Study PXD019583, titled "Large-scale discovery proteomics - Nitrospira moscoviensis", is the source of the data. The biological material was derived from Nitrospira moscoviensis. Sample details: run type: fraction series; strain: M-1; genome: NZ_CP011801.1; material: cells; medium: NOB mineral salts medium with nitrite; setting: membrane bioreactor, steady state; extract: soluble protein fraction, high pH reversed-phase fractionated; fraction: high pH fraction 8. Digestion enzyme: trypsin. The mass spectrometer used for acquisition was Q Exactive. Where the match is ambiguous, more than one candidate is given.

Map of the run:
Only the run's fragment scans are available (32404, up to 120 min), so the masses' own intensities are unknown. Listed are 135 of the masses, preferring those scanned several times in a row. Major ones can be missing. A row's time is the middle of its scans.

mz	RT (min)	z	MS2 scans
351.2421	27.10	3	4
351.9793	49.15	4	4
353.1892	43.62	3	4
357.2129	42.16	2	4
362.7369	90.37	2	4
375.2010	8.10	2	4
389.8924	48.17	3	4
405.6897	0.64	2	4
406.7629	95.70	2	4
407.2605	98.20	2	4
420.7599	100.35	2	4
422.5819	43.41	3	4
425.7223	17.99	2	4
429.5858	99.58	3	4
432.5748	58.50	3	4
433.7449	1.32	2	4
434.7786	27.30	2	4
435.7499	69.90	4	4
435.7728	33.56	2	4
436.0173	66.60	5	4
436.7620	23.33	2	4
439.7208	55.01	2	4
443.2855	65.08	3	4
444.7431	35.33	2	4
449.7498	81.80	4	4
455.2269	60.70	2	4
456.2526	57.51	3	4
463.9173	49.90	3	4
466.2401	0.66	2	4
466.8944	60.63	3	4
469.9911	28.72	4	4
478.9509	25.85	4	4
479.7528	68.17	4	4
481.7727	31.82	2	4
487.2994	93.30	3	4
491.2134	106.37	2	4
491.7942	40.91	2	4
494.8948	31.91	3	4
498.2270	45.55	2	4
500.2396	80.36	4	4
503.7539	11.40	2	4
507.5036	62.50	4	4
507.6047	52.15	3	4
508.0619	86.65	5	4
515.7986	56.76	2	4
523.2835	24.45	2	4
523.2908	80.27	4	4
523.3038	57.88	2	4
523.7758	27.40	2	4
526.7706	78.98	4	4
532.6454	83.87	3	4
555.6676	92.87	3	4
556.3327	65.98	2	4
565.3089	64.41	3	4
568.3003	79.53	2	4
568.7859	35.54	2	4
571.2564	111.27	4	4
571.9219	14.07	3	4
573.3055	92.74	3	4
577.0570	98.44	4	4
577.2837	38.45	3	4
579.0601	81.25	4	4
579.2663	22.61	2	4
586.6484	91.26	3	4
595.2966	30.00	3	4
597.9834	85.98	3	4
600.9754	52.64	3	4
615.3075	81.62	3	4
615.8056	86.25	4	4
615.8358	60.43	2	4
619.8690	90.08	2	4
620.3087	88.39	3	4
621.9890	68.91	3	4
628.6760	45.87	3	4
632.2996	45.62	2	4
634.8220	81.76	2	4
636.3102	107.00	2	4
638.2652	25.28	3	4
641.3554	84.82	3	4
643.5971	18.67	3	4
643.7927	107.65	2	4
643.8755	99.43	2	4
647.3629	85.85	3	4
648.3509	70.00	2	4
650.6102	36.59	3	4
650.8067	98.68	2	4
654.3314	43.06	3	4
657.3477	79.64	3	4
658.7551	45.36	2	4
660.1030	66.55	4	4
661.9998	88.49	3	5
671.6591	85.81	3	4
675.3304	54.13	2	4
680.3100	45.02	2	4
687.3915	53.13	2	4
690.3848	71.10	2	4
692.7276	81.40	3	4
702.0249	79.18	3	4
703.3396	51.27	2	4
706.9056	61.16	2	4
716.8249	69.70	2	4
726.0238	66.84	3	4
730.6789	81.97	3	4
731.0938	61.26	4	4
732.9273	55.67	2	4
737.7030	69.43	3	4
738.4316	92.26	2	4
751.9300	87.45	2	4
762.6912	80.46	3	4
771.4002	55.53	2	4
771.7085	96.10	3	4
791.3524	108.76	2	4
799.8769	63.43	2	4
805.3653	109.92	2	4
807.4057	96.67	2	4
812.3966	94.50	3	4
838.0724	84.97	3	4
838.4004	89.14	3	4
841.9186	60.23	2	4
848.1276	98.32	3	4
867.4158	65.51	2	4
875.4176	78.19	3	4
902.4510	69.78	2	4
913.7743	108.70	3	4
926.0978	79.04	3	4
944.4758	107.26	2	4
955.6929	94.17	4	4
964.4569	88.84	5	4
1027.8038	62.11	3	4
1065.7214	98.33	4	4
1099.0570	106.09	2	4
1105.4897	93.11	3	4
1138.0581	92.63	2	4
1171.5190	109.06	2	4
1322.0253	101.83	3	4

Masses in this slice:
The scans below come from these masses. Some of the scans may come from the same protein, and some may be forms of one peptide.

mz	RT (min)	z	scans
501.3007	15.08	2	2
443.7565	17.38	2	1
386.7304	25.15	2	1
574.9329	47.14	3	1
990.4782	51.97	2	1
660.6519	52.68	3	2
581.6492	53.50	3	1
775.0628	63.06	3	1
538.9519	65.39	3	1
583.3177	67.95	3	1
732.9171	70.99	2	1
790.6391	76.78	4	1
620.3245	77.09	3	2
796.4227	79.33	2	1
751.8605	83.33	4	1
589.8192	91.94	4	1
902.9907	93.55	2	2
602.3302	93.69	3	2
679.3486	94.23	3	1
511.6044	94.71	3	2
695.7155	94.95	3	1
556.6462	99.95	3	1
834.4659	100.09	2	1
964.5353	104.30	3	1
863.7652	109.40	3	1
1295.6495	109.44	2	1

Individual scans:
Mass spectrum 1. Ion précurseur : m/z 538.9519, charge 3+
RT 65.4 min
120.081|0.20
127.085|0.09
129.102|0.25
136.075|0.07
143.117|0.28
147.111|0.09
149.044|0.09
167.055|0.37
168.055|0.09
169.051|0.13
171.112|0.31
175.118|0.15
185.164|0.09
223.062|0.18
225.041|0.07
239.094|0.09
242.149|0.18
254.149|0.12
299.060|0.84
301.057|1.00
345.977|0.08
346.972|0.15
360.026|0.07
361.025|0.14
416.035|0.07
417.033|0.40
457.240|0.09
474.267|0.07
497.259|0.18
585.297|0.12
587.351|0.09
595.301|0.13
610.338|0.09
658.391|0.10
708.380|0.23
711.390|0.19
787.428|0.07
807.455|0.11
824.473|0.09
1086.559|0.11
Ion assignments: 175.118 y1+ +R; 497.259 y4+ +HAN; 610.338 y5+ +I; 711.390 y6+ +T; 824.473 y7+ +L; 1086.559 y9+ +DF; 171.112 b2+ +VA; 242.149 b3+ +A; 807.455 y7-NH3+; 143.117 a2+; 120.081 immonium F
What it could be:
  VAAMGVDFLTIHANR	near certain, 99%
Source protein: Orotidine 5'-phosphate decarboxylase (pyrF, A0A0K2GJ42)

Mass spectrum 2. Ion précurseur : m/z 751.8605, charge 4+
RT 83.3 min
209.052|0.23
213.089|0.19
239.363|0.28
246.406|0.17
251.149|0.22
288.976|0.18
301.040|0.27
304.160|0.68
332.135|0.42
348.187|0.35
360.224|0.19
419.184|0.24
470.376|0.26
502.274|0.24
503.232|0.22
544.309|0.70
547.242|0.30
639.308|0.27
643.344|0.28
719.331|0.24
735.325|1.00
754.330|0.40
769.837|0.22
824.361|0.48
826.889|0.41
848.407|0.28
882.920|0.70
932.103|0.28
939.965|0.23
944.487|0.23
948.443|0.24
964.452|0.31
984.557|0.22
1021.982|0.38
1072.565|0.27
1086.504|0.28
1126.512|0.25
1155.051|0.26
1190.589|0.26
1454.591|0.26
Ion assignments: 304.160 y2+ +ER; 419.184 y3+ +D; 547.242 y4+ +Q; 735.325 y6+ +ST; 848.407 y7+ +I; 1126.512 y9+ +MF; 1086.504 y18++; 1155.051 y19++ +H; 932.103 y24+++; 964.452 y25+++ +P; 826.889 b15++; 939.965 b17++ +II
What it could be:
  LPGVEQ[+0.9840]AHSC[+57.0215]FGRPDIIMFISTQDER	toss-up, 55%
  LPGVEQAHSC[+57.0215]FGRPDIIMFISTQDER via the M+1 peak	long shot, 20%
  something else	long shot, 25%
Source protein: Putative Regulator protein, AsnC family (NITMOv2_2239, A0A0K2GCH1), if the peptide is right

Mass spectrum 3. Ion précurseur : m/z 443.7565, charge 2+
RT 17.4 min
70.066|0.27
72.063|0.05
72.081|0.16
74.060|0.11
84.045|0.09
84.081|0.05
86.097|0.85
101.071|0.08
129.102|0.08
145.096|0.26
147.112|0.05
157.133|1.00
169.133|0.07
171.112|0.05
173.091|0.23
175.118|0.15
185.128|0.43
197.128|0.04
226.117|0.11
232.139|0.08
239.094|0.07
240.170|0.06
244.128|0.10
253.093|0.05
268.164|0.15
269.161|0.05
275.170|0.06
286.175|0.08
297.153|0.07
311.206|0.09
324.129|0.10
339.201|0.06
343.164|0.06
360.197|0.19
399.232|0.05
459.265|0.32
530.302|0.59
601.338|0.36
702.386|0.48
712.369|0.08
Ion assignments: 175.118 y1+ +R; 232.139 y2+ +G; 360.197 y3+ +Q; 459.265 y4+ +V; 530.302 y5+ +A; 601.338 y6+ +A; 702.386 y7+ +T; 185.128 b2+ +AL; 286.175 b3+ +T; 399.232 y8-H2O++; 268.164 b3-H2O+; 339.201 b4-H2O+; 157.133 a2+; 145.096 internal TA-CO; 171.112 internal AV; 173.091 internal TA; 226.117 internal TAA-H2O; 244.128 internal TAA; 72.081 immonium V; 74.060 immonium T; 84.045 immonium Q-NH3; 86.097 immonium L/I; 101.071 immonium Q
What it could be:
  ALTAAVQGR	near certain, 99%
Source protein: Orotidine 5'-phosphate decarboxylase (pyrF, A0A0K2GJ42)

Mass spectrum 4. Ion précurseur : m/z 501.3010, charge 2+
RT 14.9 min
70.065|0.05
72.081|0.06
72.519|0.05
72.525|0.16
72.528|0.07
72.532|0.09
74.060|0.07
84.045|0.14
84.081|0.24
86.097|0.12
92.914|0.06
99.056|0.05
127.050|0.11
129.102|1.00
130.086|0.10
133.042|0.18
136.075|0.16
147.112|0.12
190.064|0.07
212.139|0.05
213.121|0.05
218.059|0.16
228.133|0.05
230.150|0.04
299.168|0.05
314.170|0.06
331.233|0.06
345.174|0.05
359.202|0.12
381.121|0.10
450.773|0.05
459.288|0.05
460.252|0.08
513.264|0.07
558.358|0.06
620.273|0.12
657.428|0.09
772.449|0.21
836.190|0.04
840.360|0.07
Ion assignments: 147.112 y1+ +K; 331.233 y3+ +AL; 459.288 y4+ +Q; 558.358 y5+ +V; 657.428 y6+ +V; 772.449 y7+ +D; 450.773 y8++ +K; 230.150 b2+ +TK; 345.174 b3+ +D; 129.102 y1-H2O+; 130.086 y1-NH3+; 212.139 b2-H2O+; 213.121 b2-NH3+; 74.060 a1+; 299.168 internal VQA; 314.170 internal DVV; 72.081 immonium V; 84.045 immonium Q-NH3; 84.081 immonium K-NH3; 86.097 immonium L/I
What it could be:
  TKDVVQALK	near certain, 99%
Source protein: Putative Regulator protein, AsnC family (NITMOv2_2239, A0A0K2GCH1)

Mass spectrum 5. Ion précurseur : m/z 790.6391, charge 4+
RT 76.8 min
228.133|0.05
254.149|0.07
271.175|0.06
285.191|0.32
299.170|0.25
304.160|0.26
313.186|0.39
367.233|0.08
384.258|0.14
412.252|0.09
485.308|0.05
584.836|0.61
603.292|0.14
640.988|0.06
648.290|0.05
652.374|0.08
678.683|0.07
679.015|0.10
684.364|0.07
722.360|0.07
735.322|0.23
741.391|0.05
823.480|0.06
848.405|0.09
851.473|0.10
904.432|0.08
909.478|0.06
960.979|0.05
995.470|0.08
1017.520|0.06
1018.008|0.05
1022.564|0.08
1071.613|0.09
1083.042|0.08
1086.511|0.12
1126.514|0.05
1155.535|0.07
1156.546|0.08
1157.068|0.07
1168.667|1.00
Ion assignments: 304.160 y2+ +ER; 648.290 y5+ +TQD; 735.322 y6+ +S; 848.405 y7+ +I; 995.470 y8+ +F; 1126.514 y9+ +M; 1086.511 y18++; 652.374 b6+; 851.473 b8+ +QA; 904.432 b16++; 603.292 b16+++; 960.979 b17++ +I; 640.988 b17+++; 1017.520 b18++ +I; 678.683 b18+++; 1083.042 b19++ +M; 722.360 b19+++; 823.480 a8+; 254.149 internal PGV; 367.233 internal LPGV; 679.015 b18+++ iso1
What it could be:
  RLPGVEQAHSC[+57.0215]FGRPDIIMFISTQDER	very likely, 90%
Source protein: Putative Regulator protein, AsnC family (NITMOv2_2239, A0A0K2GCH1)
Likely co-fragmented peptide: AGAIVPPTFGALGPAIK, charge 2, m/z 790.46; its peaks: 313.186 b4+; 412.252 b5+; 485.308 y5+; 1071.613 y11+; 1168.667 y12+

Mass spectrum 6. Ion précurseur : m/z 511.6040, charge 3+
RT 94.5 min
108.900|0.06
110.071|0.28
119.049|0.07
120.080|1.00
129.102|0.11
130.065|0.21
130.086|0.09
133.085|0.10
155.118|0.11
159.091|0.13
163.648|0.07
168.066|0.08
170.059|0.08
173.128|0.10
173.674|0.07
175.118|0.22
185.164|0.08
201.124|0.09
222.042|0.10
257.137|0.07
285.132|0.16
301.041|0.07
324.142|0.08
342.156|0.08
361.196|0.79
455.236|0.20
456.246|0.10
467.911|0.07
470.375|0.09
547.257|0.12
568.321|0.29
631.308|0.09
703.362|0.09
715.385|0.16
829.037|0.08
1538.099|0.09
Ion assignments: 175.118 y1+ +R; 361.196 y2+ +W; 547.257 y4+ +AD; 285.132 b2+ +HF; 342.156 b3+ +G; 455.236 b4+ +L; 568.321 b5+ +I; 715.385 b6+ +F; 324.142 b3-H2O+; 257.137 a2+; 110.071 immonium H; 120.080 immonium F; 159.091 immonium W
What it could be:
  HFGLIFASLADWR	near certain, 99%
Source protein: Putative Glyoxalase (NITMOv2_4632, A0A0K2GJ78)

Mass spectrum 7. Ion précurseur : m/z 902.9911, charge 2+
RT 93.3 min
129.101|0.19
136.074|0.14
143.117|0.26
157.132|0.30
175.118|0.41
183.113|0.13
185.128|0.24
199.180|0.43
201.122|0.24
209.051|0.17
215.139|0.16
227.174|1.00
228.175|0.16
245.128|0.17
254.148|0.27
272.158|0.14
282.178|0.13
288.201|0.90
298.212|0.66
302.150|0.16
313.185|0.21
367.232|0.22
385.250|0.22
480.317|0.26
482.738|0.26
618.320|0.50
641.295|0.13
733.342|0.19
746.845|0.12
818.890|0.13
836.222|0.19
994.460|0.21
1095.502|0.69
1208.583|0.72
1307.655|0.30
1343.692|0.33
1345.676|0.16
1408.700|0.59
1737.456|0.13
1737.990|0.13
Ion assignments: 175.118 y1+ +R; 288.201 y2+ +L; 618.320 y5+ +SQD; 733.342 y6+ +D; 994.460 y8+ +NF; 1095.502 y9+ +T; 1208.583 y10+ +L; 1307.655 y11+ +V; 1408.700 y12+ +T; 227.174 b2+ +LL; 298.212 b3+ +A; 480.317 b5-H2O+; 199.180 a2+; 157.132 internal LA-CO; 183.113 internal VT-H2O; 185.128 internal LA; 201.122 internal VT; 215.139 internal LT; 254.148 internal AVT-H2O; 272.158 internal AVT; 228.175 b2+ iso1
What it could be:
  LLAVTVLTNFDSQDLR	near certain, 99%
Source protein: Orotidine 5'-phosphate decarboxylase (pyrF, A0A0K2GJ42)

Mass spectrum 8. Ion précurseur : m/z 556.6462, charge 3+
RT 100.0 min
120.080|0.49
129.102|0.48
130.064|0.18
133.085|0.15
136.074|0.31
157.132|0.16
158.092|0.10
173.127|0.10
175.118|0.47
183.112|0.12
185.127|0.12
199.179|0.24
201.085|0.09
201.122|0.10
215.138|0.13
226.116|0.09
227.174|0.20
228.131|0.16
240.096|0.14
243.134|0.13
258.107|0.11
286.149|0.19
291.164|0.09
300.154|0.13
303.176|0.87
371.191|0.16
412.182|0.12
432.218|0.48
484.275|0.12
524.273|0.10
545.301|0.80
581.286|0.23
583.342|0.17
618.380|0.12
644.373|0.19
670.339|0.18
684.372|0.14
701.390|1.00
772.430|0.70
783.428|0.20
Ion assignments: 175.118 y1+ +R; 303.176 y2+ +Q; 432.218 y3+ +E; 545.301 y4+ +L; 644.373 y5+ +V; 701.390 y6+ +G; 772.430 y7+ +A; 227.174 b2+ +IL; 484.275 b4+ +EQ; 583.342 b5+ +V; 783.428 b7+ +EA; 158.092 y1-NH3+; 286.149 y2-NH3+; 199.179 a2+; 157.132 internal AL-CO; 185.127 internal AL; 201.085 internal EA; 215.138 internal LE-CO; 228.131 internal QV; 240.096 internal EQ-H2O; 243.134 internal LE; 258.107 internal EQ; 300.154 internal VEA; 371.191 internal LEQ
What it could be:
  ILEQVEALAGVLEQR	near certain, 99%
Source protein: Adenosylcobinamide kinase (cobP, A0A0K2GAN4)

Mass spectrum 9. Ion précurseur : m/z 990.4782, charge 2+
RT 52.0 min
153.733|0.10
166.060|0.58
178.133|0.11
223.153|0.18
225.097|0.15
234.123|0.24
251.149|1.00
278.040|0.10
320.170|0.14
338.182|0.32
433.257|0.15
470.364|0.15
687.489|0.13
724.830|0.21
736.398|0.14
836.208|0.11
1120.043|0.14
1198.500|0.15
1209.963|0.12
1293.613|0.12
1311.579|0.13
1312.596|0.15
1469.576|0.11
Ion assignments: 251.149 b2+ +IH; 338.182 b3+ +S; 736.398 b7+; 724.830 b13++; 320.170 b3-H2O+; 433.257 b4-H2O+; 1293.613 b12-H2O+; 223.153 a2+; 225.097 internal HS
What it could be:
  IHSIEGVEETDTHIVAET	toss-up, 60%
  something else	toss-up, 40%
Source protein: Putative Regulator protein, AsnC family (NITMOv2_2239, A0A0K2GCH1), if the peptide is right

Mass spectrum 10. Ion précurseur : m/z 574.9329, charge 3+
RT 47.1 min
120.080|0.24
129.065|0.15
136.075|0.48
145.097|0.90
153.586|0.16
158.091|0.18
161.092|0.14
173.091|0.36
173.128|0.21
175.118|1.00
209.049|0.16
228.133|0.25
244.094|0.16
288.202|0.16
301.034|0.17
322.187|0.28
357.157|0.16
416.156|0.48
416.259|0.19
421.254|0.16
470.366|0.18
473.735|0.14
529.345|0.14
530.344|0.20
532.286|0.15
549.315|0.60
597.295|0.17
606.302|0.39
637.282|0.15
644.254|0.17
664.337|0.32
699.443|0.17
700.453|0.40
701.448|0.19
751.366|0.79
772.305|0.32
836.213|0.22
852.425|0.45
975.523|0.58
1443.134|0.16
Ion assignments: 175.118 y1+ +R; 322.187 y2+ +F; 421.254 y3+ +V; 549.315 y4+ +Q; 664.337 y5+ +D; 751.366 y6+ +S; 852.425 y7+ +T; 416.156 b3+ +YDH; 644.254 b5+ +PM; 772.305 b6+ +Q; 158.091 y1-NH3+; 532.286 y4-NH3+; 228.133 internal QV; 244.094 internal DQ; 357.157 internal PMQ; 120.080 immonium F; 136.075 immonium Y
What it could be:
  YDHPMQVTSDQVFR	near certain, 99%
Source protein: Lipoprotein (NITMOv2_3025, A0A0K2GEQ2)

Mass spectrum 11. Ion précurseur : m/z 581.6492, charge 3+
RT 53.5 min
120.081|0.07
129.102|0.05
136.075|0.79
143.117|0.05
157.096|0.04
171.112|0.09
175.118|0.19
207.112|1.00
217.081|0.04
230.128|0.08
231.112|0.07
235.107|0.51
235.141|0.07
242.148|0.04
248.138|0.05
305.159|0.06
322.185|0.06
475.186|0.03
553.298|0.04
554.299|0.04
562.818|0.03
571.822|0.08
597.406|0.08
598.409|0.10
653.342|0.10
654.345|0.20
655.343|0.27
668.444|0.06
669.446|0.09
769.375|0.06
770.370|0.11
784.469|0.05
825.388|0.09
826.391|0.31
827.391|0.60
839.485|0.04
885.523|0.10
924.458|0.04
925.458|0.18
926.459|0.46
Against scan 1, the neutral mass is about 128.09 Da heavier. Shared peaks include scan 1's b2+ and b3+. Moved by the same mass: scan 1's y6+ to 839.485 (y7+ here).
Ion assignments: 839.485 y7+; 171.112 b2+ +VA; 242.148 b3+ +A; 129.102 y1-H2O+; 143.117 a2+; 120.081 immonium F
What it could be:
  VAAMGVDFLTIHANRK	toss-up, 60%
  something else	toss-up, 40%
Source protein: Orotidine 5'-phosphate decarboxylase (pyrF, A0A0K2GJ42), if the peptide is right

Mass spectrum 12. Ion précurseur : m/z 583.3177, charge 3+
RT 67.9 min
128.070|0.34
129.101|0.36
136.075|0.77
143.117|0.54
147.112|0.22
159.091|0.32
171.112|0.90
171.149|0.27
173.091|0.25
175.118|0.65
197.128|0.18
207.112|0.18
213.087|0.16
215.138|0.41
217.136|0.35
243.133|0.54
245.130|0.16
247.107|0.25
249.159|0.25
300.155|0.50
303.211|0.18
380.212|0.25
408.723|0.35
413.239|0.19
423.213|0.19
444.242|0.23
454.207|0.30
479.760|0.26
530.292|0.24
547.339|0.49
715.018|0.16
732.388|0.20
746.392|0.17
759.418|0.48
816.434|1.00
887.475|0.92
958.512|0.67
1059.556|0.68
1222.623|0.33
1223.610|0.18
Ion assignments: 175.118 y1+ +R; 303.211 y2+ +K; 547.339 y4+ +MI; 759.418 y6+ +PD; 380.212 y6++; 816.434 y7+ +G; 408.723 y7++; 887.475 y8+ +A; 444.242 y8++; 958.512 y9+ +A; 479.760 y9++; 1059.556 y10+ +T; 1222.623 y11+ +Y; 171.112 b2+ +IG; 413.239 b4+ +LE; 143.117 a2+; 173.091 internal TA; 213.087 internal PD; 215.138 internal LE-CO; 217.136 internal MI-CO; 243.133 internal LE; 245.130 internal MI; 300.155 internal GLE; 136.075 immonium Y
What it could be:
  IGLELYTAAGPDMIKR	near certain, 98%
Source protein: Orotidine 5'-phosphate decarboxylase (pyrF, A0A0K2GJ42)

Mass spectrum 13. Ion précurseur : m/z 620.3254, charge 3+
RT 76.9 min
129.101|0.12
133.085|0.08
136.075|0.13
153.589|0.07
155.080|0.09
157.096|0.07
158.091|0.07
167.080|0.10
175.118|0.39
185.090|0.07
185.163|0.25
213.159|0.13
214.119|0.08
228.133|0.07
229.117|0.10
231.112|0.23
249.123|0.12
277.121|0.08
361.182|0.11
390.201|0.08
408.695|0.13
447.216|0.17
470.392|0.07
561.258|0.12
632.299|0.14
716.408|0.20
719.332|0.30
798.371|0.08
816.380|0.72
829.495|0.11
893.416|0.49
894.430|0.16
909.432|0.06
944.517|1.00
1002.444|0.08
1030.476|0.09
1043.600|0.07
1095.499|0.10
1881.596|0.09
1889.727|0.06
Ion assignments: 175.118 y1+ +R; 361.182 y3+ +AD; 561.258 y5+ +AE; 632.299 y6+ +A; 719.332 y7+ +S; 816.380 y8+ +P; 408.695 y8++; 1030.476 y10+ +DV; 716.408 b6+; 829.495 b7+ +L; 944.517 b8+ +D; 158.091 y1-NH3+; 798.371 y8-H2O+; 157.096 internal PS-CO; 167.080 internal PS-H2O; 185.090 internal PS; 229.117 internal LD
What it could be:
  DRLIFALDVPSAAEADR	near certain, 99%
Source protein: Orotidine 5'-phosphate decarboxylase (pyrF, A0A0K2GJ42)

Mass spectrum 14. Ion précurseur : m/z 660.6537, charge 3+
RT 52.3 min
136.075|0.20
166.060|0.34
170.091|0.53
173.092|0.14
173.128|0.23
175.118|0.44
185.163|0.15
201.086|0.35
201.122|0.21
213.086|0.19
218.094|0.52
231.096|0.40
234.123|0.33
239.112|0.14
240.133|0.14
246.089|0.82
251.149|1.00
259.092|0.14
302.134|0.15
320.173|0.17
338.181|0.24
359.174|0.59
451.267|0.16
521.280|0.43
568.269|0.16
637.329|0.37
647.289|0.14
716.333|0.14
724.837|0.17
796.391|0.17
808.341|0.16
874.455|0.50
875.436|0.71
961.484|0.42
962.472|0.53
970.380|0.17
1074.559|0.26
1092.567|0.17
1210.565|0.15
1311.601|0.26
Ion assignments: 251.149 b2+ +IH; 338.181 b3+ +S; 451.267 b4+ +I; 637.329 b6+ +EG; 1210.565 b11+; 1311.601 b12+ +T; 724.837 b13++ +H; 231.096 y2-H2O+; 302.134 y3-H2O+; 320.173 b3-H2O+
What it could be:
  IHSIEGVEETDTHIVAET	very likely, 90%
Source protein: Putative Regulator protein, AsnC family (NITMOv2_2239, A0A0K2GCH1)

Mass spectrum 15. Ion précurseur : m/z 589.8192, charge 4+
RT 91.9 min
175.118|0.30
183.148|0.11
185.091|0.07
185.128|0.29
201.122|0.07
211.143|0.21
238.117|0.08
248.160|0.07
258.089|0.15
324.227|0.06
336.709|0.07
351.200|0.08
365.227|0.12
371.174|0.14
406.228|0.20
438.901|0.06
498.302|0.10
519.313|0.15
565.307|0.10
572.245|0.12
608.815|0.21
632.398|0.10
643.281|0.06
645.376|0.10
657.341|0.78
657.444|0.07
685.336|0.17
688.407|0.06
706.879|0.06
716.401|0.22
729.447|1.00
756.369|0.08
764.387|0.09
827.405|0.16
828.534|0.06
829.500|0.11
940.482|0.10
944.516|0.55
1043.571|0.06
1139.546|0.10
Relative to scan 13, this peptide measures about 497.29 Da heavier. The peaks in common include that scan's b6+, b7+, b8+ and y1+. Moved by the same mass, divided by the ion's charge: scan 13's y8++ to 657.341 (y12++ here).
Ion assignments: 175.118 y1+ +R; 336.709 y5++; 565.307 y10++; 608.815 y11++ +S; 657.341 y12++ +P; 706.879 y13++ +V; 764.387 y14++ +D; 498.302 b4+; 645.376 b5+ +F; 716.401 b6+ +A; 829.500 b7+ +L; 944.516 b8+ +D; 1043.571 b9+ +V; 688.407 a6+; 185.091 internal PS
What it could be:
  DRLIFALDVPSAAEADRLLDR	near certain, 99%
Source protein: Orotidine 5'-phosphate decarboxylase (pyrF, A0A0K2GJ42)
Likely co-fragmented peptide: ALAPC[+57.0215]LSNIVPLISATK, charge 3, m/z 590.01; its peaks: 185.128 b2+; 248.160 y2+; 406.228 y4+; 519.313 y5+; 632.398 y6+; 729.447 y7+; 827.405 b8+; 940.482 b9+

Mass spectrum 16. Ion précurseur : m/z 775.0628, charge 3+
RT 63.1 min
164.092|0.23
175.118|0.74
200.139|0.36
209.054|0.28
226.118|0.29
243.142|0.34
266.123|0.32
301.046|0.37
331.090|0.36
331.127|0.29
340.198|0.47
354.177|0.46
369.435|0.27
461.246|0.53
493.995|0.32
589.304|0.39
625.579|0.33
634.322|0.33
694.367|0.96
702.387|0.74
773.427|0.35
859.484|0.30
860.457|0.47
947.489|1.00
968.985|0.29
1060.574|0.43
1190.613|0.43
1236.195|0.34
Ion assignments: 175.118 y1+ +R; 461.246 y5+; 589.304 y6+ +Q; 702.387 y7+ +L; 773.427 y8+ +A; 860.457 y9+ +S; 947.489 y10+ +S; 1060.574 y11+ +L; 266.123 b2+ +HQ; 694.367 b6+; 226.118 internal PQ; 354.177 internal PQQ
What it could be:
  HQLIMAPQQSELSSALQGGATR	very likely, 90%
Source protein: Lipoprotein (NITMOv2_3025, A0A0K2GEQ2)

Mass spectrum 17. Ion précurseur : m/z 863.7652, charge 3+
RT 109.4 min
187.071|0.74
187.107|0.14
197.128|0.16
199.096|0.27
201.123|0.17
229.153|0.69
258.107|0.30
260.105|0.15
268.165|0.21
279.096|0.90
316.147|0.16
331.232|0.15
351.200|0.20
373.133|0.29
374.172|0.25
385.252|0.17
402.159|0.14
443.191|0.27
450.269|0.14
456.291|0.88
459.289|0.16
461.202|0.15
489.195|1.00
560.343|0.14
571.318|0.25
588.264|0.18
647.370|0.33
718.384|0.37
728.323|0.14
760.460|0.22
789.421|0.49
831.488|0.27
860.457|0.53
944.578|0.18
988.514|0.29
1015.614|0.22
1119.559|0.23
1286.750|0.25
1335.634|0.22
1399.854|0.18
Ion assignments: 229.153 y2+ +PI; 385.252 y3+ +R; 456.291 y4+ +A; 571.318 y5+ +D; 718.384 y6+ +F; 789.421 y7+ +A; 860.457 y8+ +A; 988.514 y9+ +Q; 1119.559 y10+ +M; 1335.634 y12+ +SE; 187.071 b2+ +DA; 258.107 b3+ +A; 373.133 b4+ +D; 187.107 internal VS; 197.128 internal PV; 201.123 internal TV; 260.105 internal MQ; 268.165 internal PVA; 316.147 internal VSE
What it could be:
  DAADPVATVTTIVSEMQAAFDARPI	near certain, 99%
Source protein: Orotidine 5'-phosphate decarboxylase (pyrF, A0A0K2GJ42)

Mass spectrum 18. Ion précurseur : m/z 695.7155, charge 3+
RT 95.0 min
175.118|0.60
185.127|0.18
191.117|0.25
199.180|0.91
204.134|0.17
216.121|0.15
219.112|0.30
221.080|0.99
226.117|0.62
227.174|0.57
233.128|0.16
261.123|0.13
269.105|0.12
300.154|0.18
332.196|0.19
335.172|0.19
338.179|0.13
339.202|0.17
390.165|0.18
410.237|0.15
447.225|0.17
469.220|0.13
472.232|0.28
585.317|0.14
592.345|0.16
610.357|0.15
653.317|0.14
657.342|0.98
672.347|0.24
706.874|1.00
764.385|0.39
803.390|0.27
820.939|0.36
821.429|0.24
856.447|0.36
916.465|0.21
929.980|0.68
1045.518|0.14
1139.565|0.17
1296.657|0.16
Compared with scan 15, this peptide measures about 271.12 Da lighter. The peaks in common include that scan's y1+, y12++, y13++ and y14++. Shifted by that mass: that scan's b4+ to 227.174 (b2+ here).
Ion assignments: 175.118 y1+ +R; 657.342 y12++; 706.874 y13++ +V; 764.385 y14++ +D; 856.447 y16++ +AL; 929.980 y17++ +F; 227.174 b2+ +LI; 1296.657 y12-NH3+; 199.180 a2+; 185.127 internal AL; 191.117 internal FA-CO; 219.112 internal FA; 300.154 internal ALD; 332.196 internal IFA
What it could be:
  LIFALDVPSAAEADRLLDR	very likely, 90%
Source protein: Orotidine 5'-phosphate decarboxylase (pyrF, A0A0K2GJ42)

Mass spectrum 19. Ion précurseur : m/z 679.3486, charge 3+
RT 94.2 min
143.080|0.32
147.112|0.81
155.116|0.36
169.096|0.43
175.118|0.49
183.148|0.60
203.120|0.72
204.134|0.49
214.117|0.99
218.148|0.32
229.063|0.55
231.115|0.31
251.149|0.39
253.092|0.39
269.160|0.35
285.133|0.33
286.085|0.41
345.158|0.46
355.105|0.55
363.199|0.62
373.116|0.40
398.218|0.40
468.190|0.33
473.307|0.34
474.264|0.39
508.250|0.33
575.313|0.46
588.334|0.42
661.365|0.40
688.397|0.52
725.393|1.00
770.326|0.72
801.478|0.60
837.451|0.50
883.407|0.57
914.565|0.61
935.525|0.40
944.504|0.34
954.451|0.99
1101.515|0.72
Ion assignments: 147.112 y1+ +K; 218.148 y2+ +A; 473.307 y5+ +IAA; 588.334 y6+ +D; 725.393 y7+ +H; 363.199 y7++; 935.525 y9+ +PI; 229.063 b2+ +MN[-17.0265]; 286.085 b3+ +G; 373.116 b4+ +S; 770.326 b7+ +IFH; 883.407 b8+ +L; 954.451 b9+ +A; 1101.515 b10+ +F; 355.105 b4-H2O+; 468.190 b5-H2O+; 143.080 internal AA; 214.117 internal AAA; 251.149 internal HL; 253.092 internal HD; 285.133 internal FH; 398.218 internal IFH
What it could be:
  MN[-17.0265]GSIFHLAFPIHDIAAAK	likely, 75%
  something else	long shot, 25%
Source protein: Putative Glyoxalase (NITMOv2_4632, A0A0K2GJ78), if the peptide is right

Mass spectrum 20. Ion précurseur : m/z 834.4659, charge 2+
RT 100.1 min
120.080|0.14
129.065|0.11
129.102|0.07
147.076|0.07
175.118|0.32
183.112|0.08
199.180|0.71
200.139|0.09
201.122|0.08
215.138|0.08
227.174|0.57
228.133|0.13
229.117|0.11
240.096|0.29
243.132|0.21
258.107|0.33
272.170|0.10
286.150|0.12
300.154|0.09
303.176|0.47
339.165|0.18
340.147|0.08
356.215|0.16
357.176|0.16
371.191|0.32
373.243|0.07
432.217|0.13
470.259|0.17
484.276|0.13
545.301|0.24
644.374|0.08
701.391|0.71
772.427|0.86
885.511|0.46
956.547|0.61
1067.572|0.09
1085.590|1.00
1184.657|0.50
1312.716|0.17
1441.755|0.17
Same neutral mass as scan 8, at another charge and at about the same time. Recurring here: that scan's b4+, y1+, y2+, y3+, y4+, y5+, y6+ and y7+.
Ion assignments: 175.118 y1+ +R; 303.176 y2+ +Q; 432.217 y3+ +E; 545.301 y4+ +L; 644.374 y5+ +V; 701.391 y6+ +G; 772.427 y7+ +A; 885.511 y8+ +L; 956.547 y9+ +A; 1085.590 y10+ +E; 1184.657 y11+ +V; 1312.716 y12+ +Q; 1441.755 y13+ +E; 227.174 b2+ +IL; 356.215 b3+ +E; 484.276 b4+ +Q; 286.150 y2-NH3+; 470.259 y9-NH3++; 1067.572 y10-H2O+; 199.180 a2+; 129.065 internal AG; 200.139 internal QV-CO; 201.122 internal VE-CO; 215.138 internal LE-CO; 228.133 internal QV; 229.117 internal VE; 240.096 internal EQ-H2O; 243.132 internal LE; 258.107 internal EQ; 300.154 internal VEA; 339.165 internal EQV-H2O; 357.176 internal EQV; 371.191 internal LEQ
What it could be:
  ILEQVEALAGVLEQR	near certain, 99%
Source protein: Adenosylcobinamide kinase (cobP, A0A0K2GAN4)

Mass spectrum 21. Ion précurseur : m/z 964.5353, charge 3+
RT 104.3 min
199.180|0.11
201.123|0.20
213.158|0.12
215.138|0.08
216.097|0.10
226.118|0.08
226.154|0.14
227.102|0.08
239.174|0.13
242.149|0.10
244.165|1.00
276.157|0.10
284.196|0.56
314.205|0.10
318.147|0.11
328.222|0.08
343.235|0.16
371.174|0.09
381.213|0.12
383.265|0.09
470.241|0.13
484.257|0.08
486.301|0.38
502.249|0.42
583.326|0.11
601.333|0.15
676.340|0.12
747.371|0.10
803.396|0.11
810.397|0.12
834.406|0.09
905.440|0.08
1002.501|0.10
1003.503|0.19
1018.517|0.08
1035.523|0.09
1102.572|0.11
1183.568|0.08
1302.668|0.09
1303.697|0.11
Ion assignments: 244.165 y2+ +PK; 343.235 y3+ +V; 284.196 b3+ +GLL; 383.265 b4+ +V; 601.333 b6+ +SM; 226.154 y2-H2O+; 583.326 b6-H2O+; 1102.572 b21-H2O++; 318.147 internal VSM; 328.222 internal LTI
What it could be:
  GLLVSMVLGPLHEAAFSQEELTILVPK	toss-up, 60%
  something else	toss-up, 40%
Source protein: Lipoprotein (NITMOv2_3025, A0A0K2GEQ2), if the peptide is right

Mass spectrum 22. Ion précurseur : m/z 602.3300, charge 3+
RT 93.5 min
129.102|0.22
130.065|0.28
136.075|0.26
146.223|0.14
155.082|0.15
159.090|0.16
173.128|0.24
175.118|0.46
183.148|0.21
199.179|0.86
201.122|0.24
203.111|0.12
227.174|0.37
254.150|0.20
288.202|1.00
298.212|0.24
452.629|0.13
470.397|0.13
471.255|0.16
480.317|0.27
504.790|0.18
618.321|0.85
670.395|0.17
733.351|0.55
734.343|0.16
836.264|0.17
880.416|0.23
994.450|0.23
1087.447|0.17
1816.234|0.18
Same neutral mass as scan 7, in a different charge state and at about the same time. The peaks in common include that scan's b2+, b3+, y1+, y2+, y5+, y6+ and y8+.
Ion assignments: 175.118 y1+ +R; 288.202 y2+ +L; 618.321 y5+ +SQD; 733.351 y6+ +D; 880.416 y7+ +F; 994.450 y8+ +N; 227.174 b2+ +LL; 298.212 b3+ +A; 480.317 b5-H2O+; 199.179 a2+; 173.128 internal VT-CO; 201.122 internal VT
What it could be:
  LLAVTVLTNFDSQDLR	near certain, 99%
Source protein: Orotidine 5'-phosphate decarboxylase (pyrF, A0A0K2GJ42)

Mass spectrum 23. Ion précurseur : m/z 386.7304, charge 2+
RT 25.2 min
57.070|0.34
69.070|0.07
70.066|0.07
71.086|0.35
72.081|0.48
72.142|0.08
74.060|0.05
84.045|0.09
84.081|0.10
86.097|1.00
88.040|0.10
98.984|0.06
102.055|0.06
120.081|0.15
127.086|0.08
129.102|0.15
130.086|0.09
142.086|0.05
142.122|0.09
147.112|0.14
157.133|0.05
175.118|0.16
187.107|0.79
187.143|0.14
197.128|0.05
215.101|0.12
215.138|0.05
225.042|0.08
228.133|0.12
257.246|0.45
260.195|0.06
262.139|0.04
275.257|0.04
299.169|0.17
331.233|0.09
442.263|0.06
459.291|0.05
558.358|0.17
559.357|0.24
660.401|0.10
Relative to scan 4, the neutral mass is about 229.14 Da lighter. The peaks in common include that scan's y1+, y3+, y4+ and y5+.
Ion assignments: 147.112 y1+ +K; 260.195 y2+ +L; 331.233 y3+ +A; 459.291 y4+ +Q; 558.358 y5+ +V; 215.101 b2+ +DV; 129.102 y1-H2O+; 130.086 y1-NH3+; 442.263 y4-NH3+; 88.040 a1+; 187.107 a2+; 228.133 internal VQ; 299.169 internal VQA; 72.081 immonium V; 84.045 immonium Q-NH3; 84.081 immonium K-NH3; 86.097 immonium L/I
What it could be:
  DVVQALK	near certain, 99%
Source protein: Putative Regulator protein, AsnC family (NITMOv2_2239, A0A0K2GCH1)

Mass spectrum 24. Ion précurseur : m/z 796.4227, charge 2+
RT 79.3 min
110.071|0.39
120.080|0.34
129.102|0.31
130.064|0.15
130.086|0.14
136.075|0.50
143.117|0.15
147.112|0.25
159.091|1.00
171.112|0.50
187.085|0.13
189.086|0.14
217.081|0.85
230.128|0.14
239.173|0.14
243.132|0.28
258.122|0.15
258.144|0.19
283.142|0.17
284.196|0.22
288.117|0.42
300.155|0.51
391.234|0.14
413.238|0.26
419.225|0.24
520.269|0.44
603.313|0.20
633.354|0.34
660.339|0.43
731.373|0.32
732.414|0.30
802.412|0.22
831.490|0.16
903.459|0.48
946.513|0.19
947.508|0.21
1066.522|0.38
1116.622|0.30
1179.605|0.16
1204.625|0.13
Against scan 12, the neutral mass is about 156.10 Da lighter. Recurring here: scan 12's b2+ and b4+. Moved by the same mass: that scan's y2+ to 147.112 (y1+ here), y4+ to 391.234 (y3+ here), y6+ to 603.313 (y5+ here), y7+ to 660.339 (y6+ here), y8+ to 731.373 (y7+ here).
Ion assignments: 147.112 y1+ +K; 391.234 y3+ +MI; 603.313 y5+ +PD; 660.339 y6+ +G; 731.373 y7+ +A; 802.412 y8+ +A; 903.459 y9+ +T; 1066.522 y10+ +Y; 1179.605 y11+ +L; 171.112 b2+ +IG; 284.196 b3+ +L; 413.238 b4+ +E; 129.102 y1-H2O+; 130.086 y1-NH3+; 143.117 a2+; 300.155 internal GLE; 136.075 immonium Y
What it could be:
  IGLELYTAAGPDMIK	near certain, 99%
Source protein: Orotidine 5'-phosphate decarboxylase (pyrF, A0A0K2GJ42)
Likely co-fragmented peptide: TDAWGLDVVITGSQK, charge 2, m/z 795.41; its peaks: 217.081 b2+; 288.117 b3+; 419.225 y4+; 520.269 y5+; 633.354 y6+; 831.490 y8+; 946.513 y9+; 1116.622 y11+

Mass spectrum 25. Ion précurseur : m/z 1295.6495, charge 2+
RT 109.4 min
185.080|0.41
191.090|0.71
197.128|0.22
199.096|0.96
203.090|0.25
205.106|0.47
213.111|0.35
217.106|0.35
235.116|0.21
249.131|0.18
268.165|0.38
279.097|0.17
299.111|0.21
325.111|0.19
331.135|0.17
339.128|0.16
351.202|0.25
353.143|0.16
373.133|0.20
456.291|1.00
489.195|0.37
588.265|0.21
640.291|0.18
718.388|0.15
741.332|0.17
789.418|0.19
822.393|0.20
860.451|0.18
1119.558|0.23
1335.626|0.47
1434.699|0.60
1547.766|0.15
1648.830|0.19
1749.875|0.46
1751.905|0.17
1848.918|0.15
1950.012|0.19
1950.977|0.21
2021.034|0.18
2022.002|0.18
Ion assignments: 456.291 y4+; 718.388 y6+ +FD; 789.418 y7+ +A; 860.451 y8+ +A; 1119.558 y10+ +MQ; 1335.626 y12+ +SE; 1434.699 y13+ +V; 1547.766 y14+ +I; 1648.830 y15+ +T; 1749.875 y16+ +T; 1848.918 y17+ +V; 1950.012 y18+ +T; 2021.034 y19+ +A; 373.133 b4+; 640.291 b7+ +PVA; 741.332 b8+ +T; 822.393 b9-H2O+; 197.128 internal PV; 268.165 internal PVA
What it could be:
  DAADPVATVTTIVSEMQAAFDARPI via the M+1 peak	near certain, 99%
Source protein: Orotidine 5'-phosphate decarboxylase (pyrF, A0A0K2GJ42)

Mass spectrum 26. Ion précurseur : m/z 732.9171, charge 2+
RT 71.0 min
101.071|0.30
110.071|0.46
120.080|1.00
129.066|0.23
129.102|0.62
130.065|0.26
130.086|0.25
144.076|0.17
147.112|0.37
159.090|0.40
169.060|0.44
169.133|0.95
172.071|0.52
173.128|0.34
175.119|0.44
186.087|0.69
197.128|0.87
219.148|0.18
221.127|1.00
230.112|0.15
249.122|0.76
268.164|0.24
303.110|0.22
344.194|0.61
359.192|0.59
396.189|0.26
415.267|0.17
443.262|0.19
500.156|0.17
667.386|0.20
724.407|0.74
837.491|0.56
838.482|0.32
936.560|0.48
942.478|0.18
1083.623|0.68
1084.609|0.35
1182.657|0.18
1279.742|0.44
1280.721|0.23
Ion assignments: 175.119 y1+ +R; 667.386 y5+; 724.407 y6+ +G; 837.491 y7+ +L; 936.560 y8+ +V; 1083.623 y9+ +F; 1279.742 y11+ +PV; 186.087 b2+ +GQ; 169.060 b2-NH3+; 344.194 internal PVF; 443.262 internal PVFV; 101.071 immonium Q; 110.071 immonium H; 120.080 immonium F
What it could be:
  GQPVFVLGHLLER	near certain, 99%
Source protein: Uncharacterized protein (NITMOv2_2093, A0A0K2GC31)

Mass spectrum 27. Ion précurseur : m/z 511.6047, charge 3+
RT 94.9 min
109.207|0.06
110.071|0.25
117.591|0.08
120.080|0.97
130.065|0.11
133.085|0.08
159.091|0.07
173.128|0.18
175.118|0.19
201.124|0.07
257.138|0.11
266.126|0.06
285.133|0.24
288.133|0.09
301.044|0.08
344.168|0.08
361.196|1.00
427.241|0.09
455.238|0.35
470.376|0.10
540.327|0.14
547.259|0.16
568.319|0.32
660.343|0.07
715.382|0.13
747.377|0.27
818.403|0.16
Same precursor as scan 6 and at about the same time. Recurring here: that scan's b2+, b4+, b5+, b6+, y1+, y2+ and y4+.
Ion assignments: 175.118 y1+ +R; 361.196 y2+ +W; 547.259 y4+ +AD; 660.343 y5+ +L; 747.377 y6+ +S; 285.133 b2+ +HF; 455.238 b4+ +GL; 568.319 b5+ +I; 715.382 b6+ +F; 344.168 y2-NH3+; 257.138 a2+; 427.241 a4+; 540.327 a5+; 173.128 internal SL-CO; 201.124 internal SL; 110.071 immonium H; 120.080 immonium F; 159.091 immonium W
What it could be:
  HFGLIFASLADWR	near certain, 99%
Source protein: Putative Glyoxalase (NITMOv2_4632, A0A0K2GJ78)

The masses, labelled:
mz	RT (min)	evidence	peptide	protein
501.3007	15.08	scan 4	TKDVVQALK	Putative Regulator protein, AsnC family (A0A0K2GCH1)
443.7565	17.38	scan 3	ALTAAVQGR	pyrF
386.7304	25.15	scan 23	DVVQALK	Putative Regulator protein, AsnC family (A0A0K2GCH1)
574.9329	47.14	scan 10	YDHPMQVTSDQVFR	Lipoprotein (A0A0K2GEQ2)
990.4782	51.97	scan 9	IHSIEGVEETDTHIVAET (uncertain)	Putative Regulator protein, AsnC family (A0A0K2GCH1), if the peptide is right
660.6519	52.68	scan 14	IHSIEGVEETDTHIVAET	Putative Regulator protein, AsnC family (A0A0K2GCH1)
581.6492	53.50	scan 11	VAAMGVDFLTIHANRK (uncertain)	pyrF, if the peptide is right
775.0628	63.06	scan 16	HQLIMAPQQSELSSALQGGATR	Lipoprotein (A0A0K2GEQ2)
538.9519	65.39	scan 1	VAAMGVDFLTIHANR	pyrF
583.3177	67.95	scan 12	IGLELYTAAGPDMIKR	pyrF
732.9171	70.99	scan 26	GQPVFVLGHLLER	Uncharacterized protein (A0A0K2GC31)
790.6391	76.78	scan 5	RLPGVEQAHSC[+57.0215]FGRPDIIMFISTQDER	Putative Regulator protein, AsnC family (A0A0K2GCH1)
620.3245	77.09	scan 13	DRLIFALDVPSAAEADR	pyrF
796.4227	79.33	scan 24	IGLELYTAAGPDMIK	pyrF
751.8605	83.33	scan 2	LPGVEQ[+0.9840]AHSC[+57.0215]FGRPDIIMFISTQDER (uncertain)	Putative Regulator protein, AsnC family (A0A0K2GCH1), if the peptide is right
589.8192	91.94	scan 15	DRLIFALDVPSAAEADRLLDR	pyrF
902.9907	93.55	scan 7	LLAVTVLTNFDSQDLR	pyrF
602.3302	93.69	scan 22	LLAVTVLTNFDSQDLR	pyrF
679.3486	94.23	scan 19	MN[-17.0265]GSIFHLAFPIHDIAAAK (uncertain)	Putative Glyoxalase (A0A0K2GJ78), if the peptide is right
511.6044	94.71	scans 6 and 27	HFGLIFASLADWR	Putative Glyoxalase (A0A0K2GJ78)
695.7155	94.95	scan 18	LIFALDVPSAAEADRLLDR	pyrF
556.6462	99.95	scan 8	ILEQVEALAGVLEQR	cobP
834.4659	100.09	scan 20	ILEQVEALAGVLEQR	cobP
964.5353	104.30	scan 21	GLLVSMVLGPLHEAAFSQEELTILVPK (uncertain)	Lipoprotein (A0A0K2GEQ2), if the peptide is right
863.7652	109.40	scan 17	DAADPVATVTTIVSEMQAAFDARPI	pyrF
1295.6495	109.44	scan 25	DAADPVATVTTIVSEMQAAFDARPI via the M+1 peak	pyrF

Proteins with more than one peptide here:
- Scans 1, 3, 7, 12, 13, 15, 17, 18, 22, 24 and 25: 9 peptides of Orotidine 5'-phosphate decarboxylase (pyrF, A0A0K2GJ42). These scans cover residues 8-28, 38-53, 81-95, 97-105, 112-127 and 214-238 of its 238 residues. Scan 11 may belong here too.
- Scans 4, 5, 14 and 23: 4 peptides of Putative Regulator protein, AsnC family (NITMOv2_2239, A0A0K2GCH1). These scans cover residues 16-51 and 61-78 of its 78 residues. Scans 2 and 9 may belong here too.
- Scans 10 and 16: 2 peptides of Lipoprotein (NITMOv2_3025, A0A0K2GEQ2). These scans cover residues 52-65 and 151-172 of its 317 residues. Scan 21 may belong here too.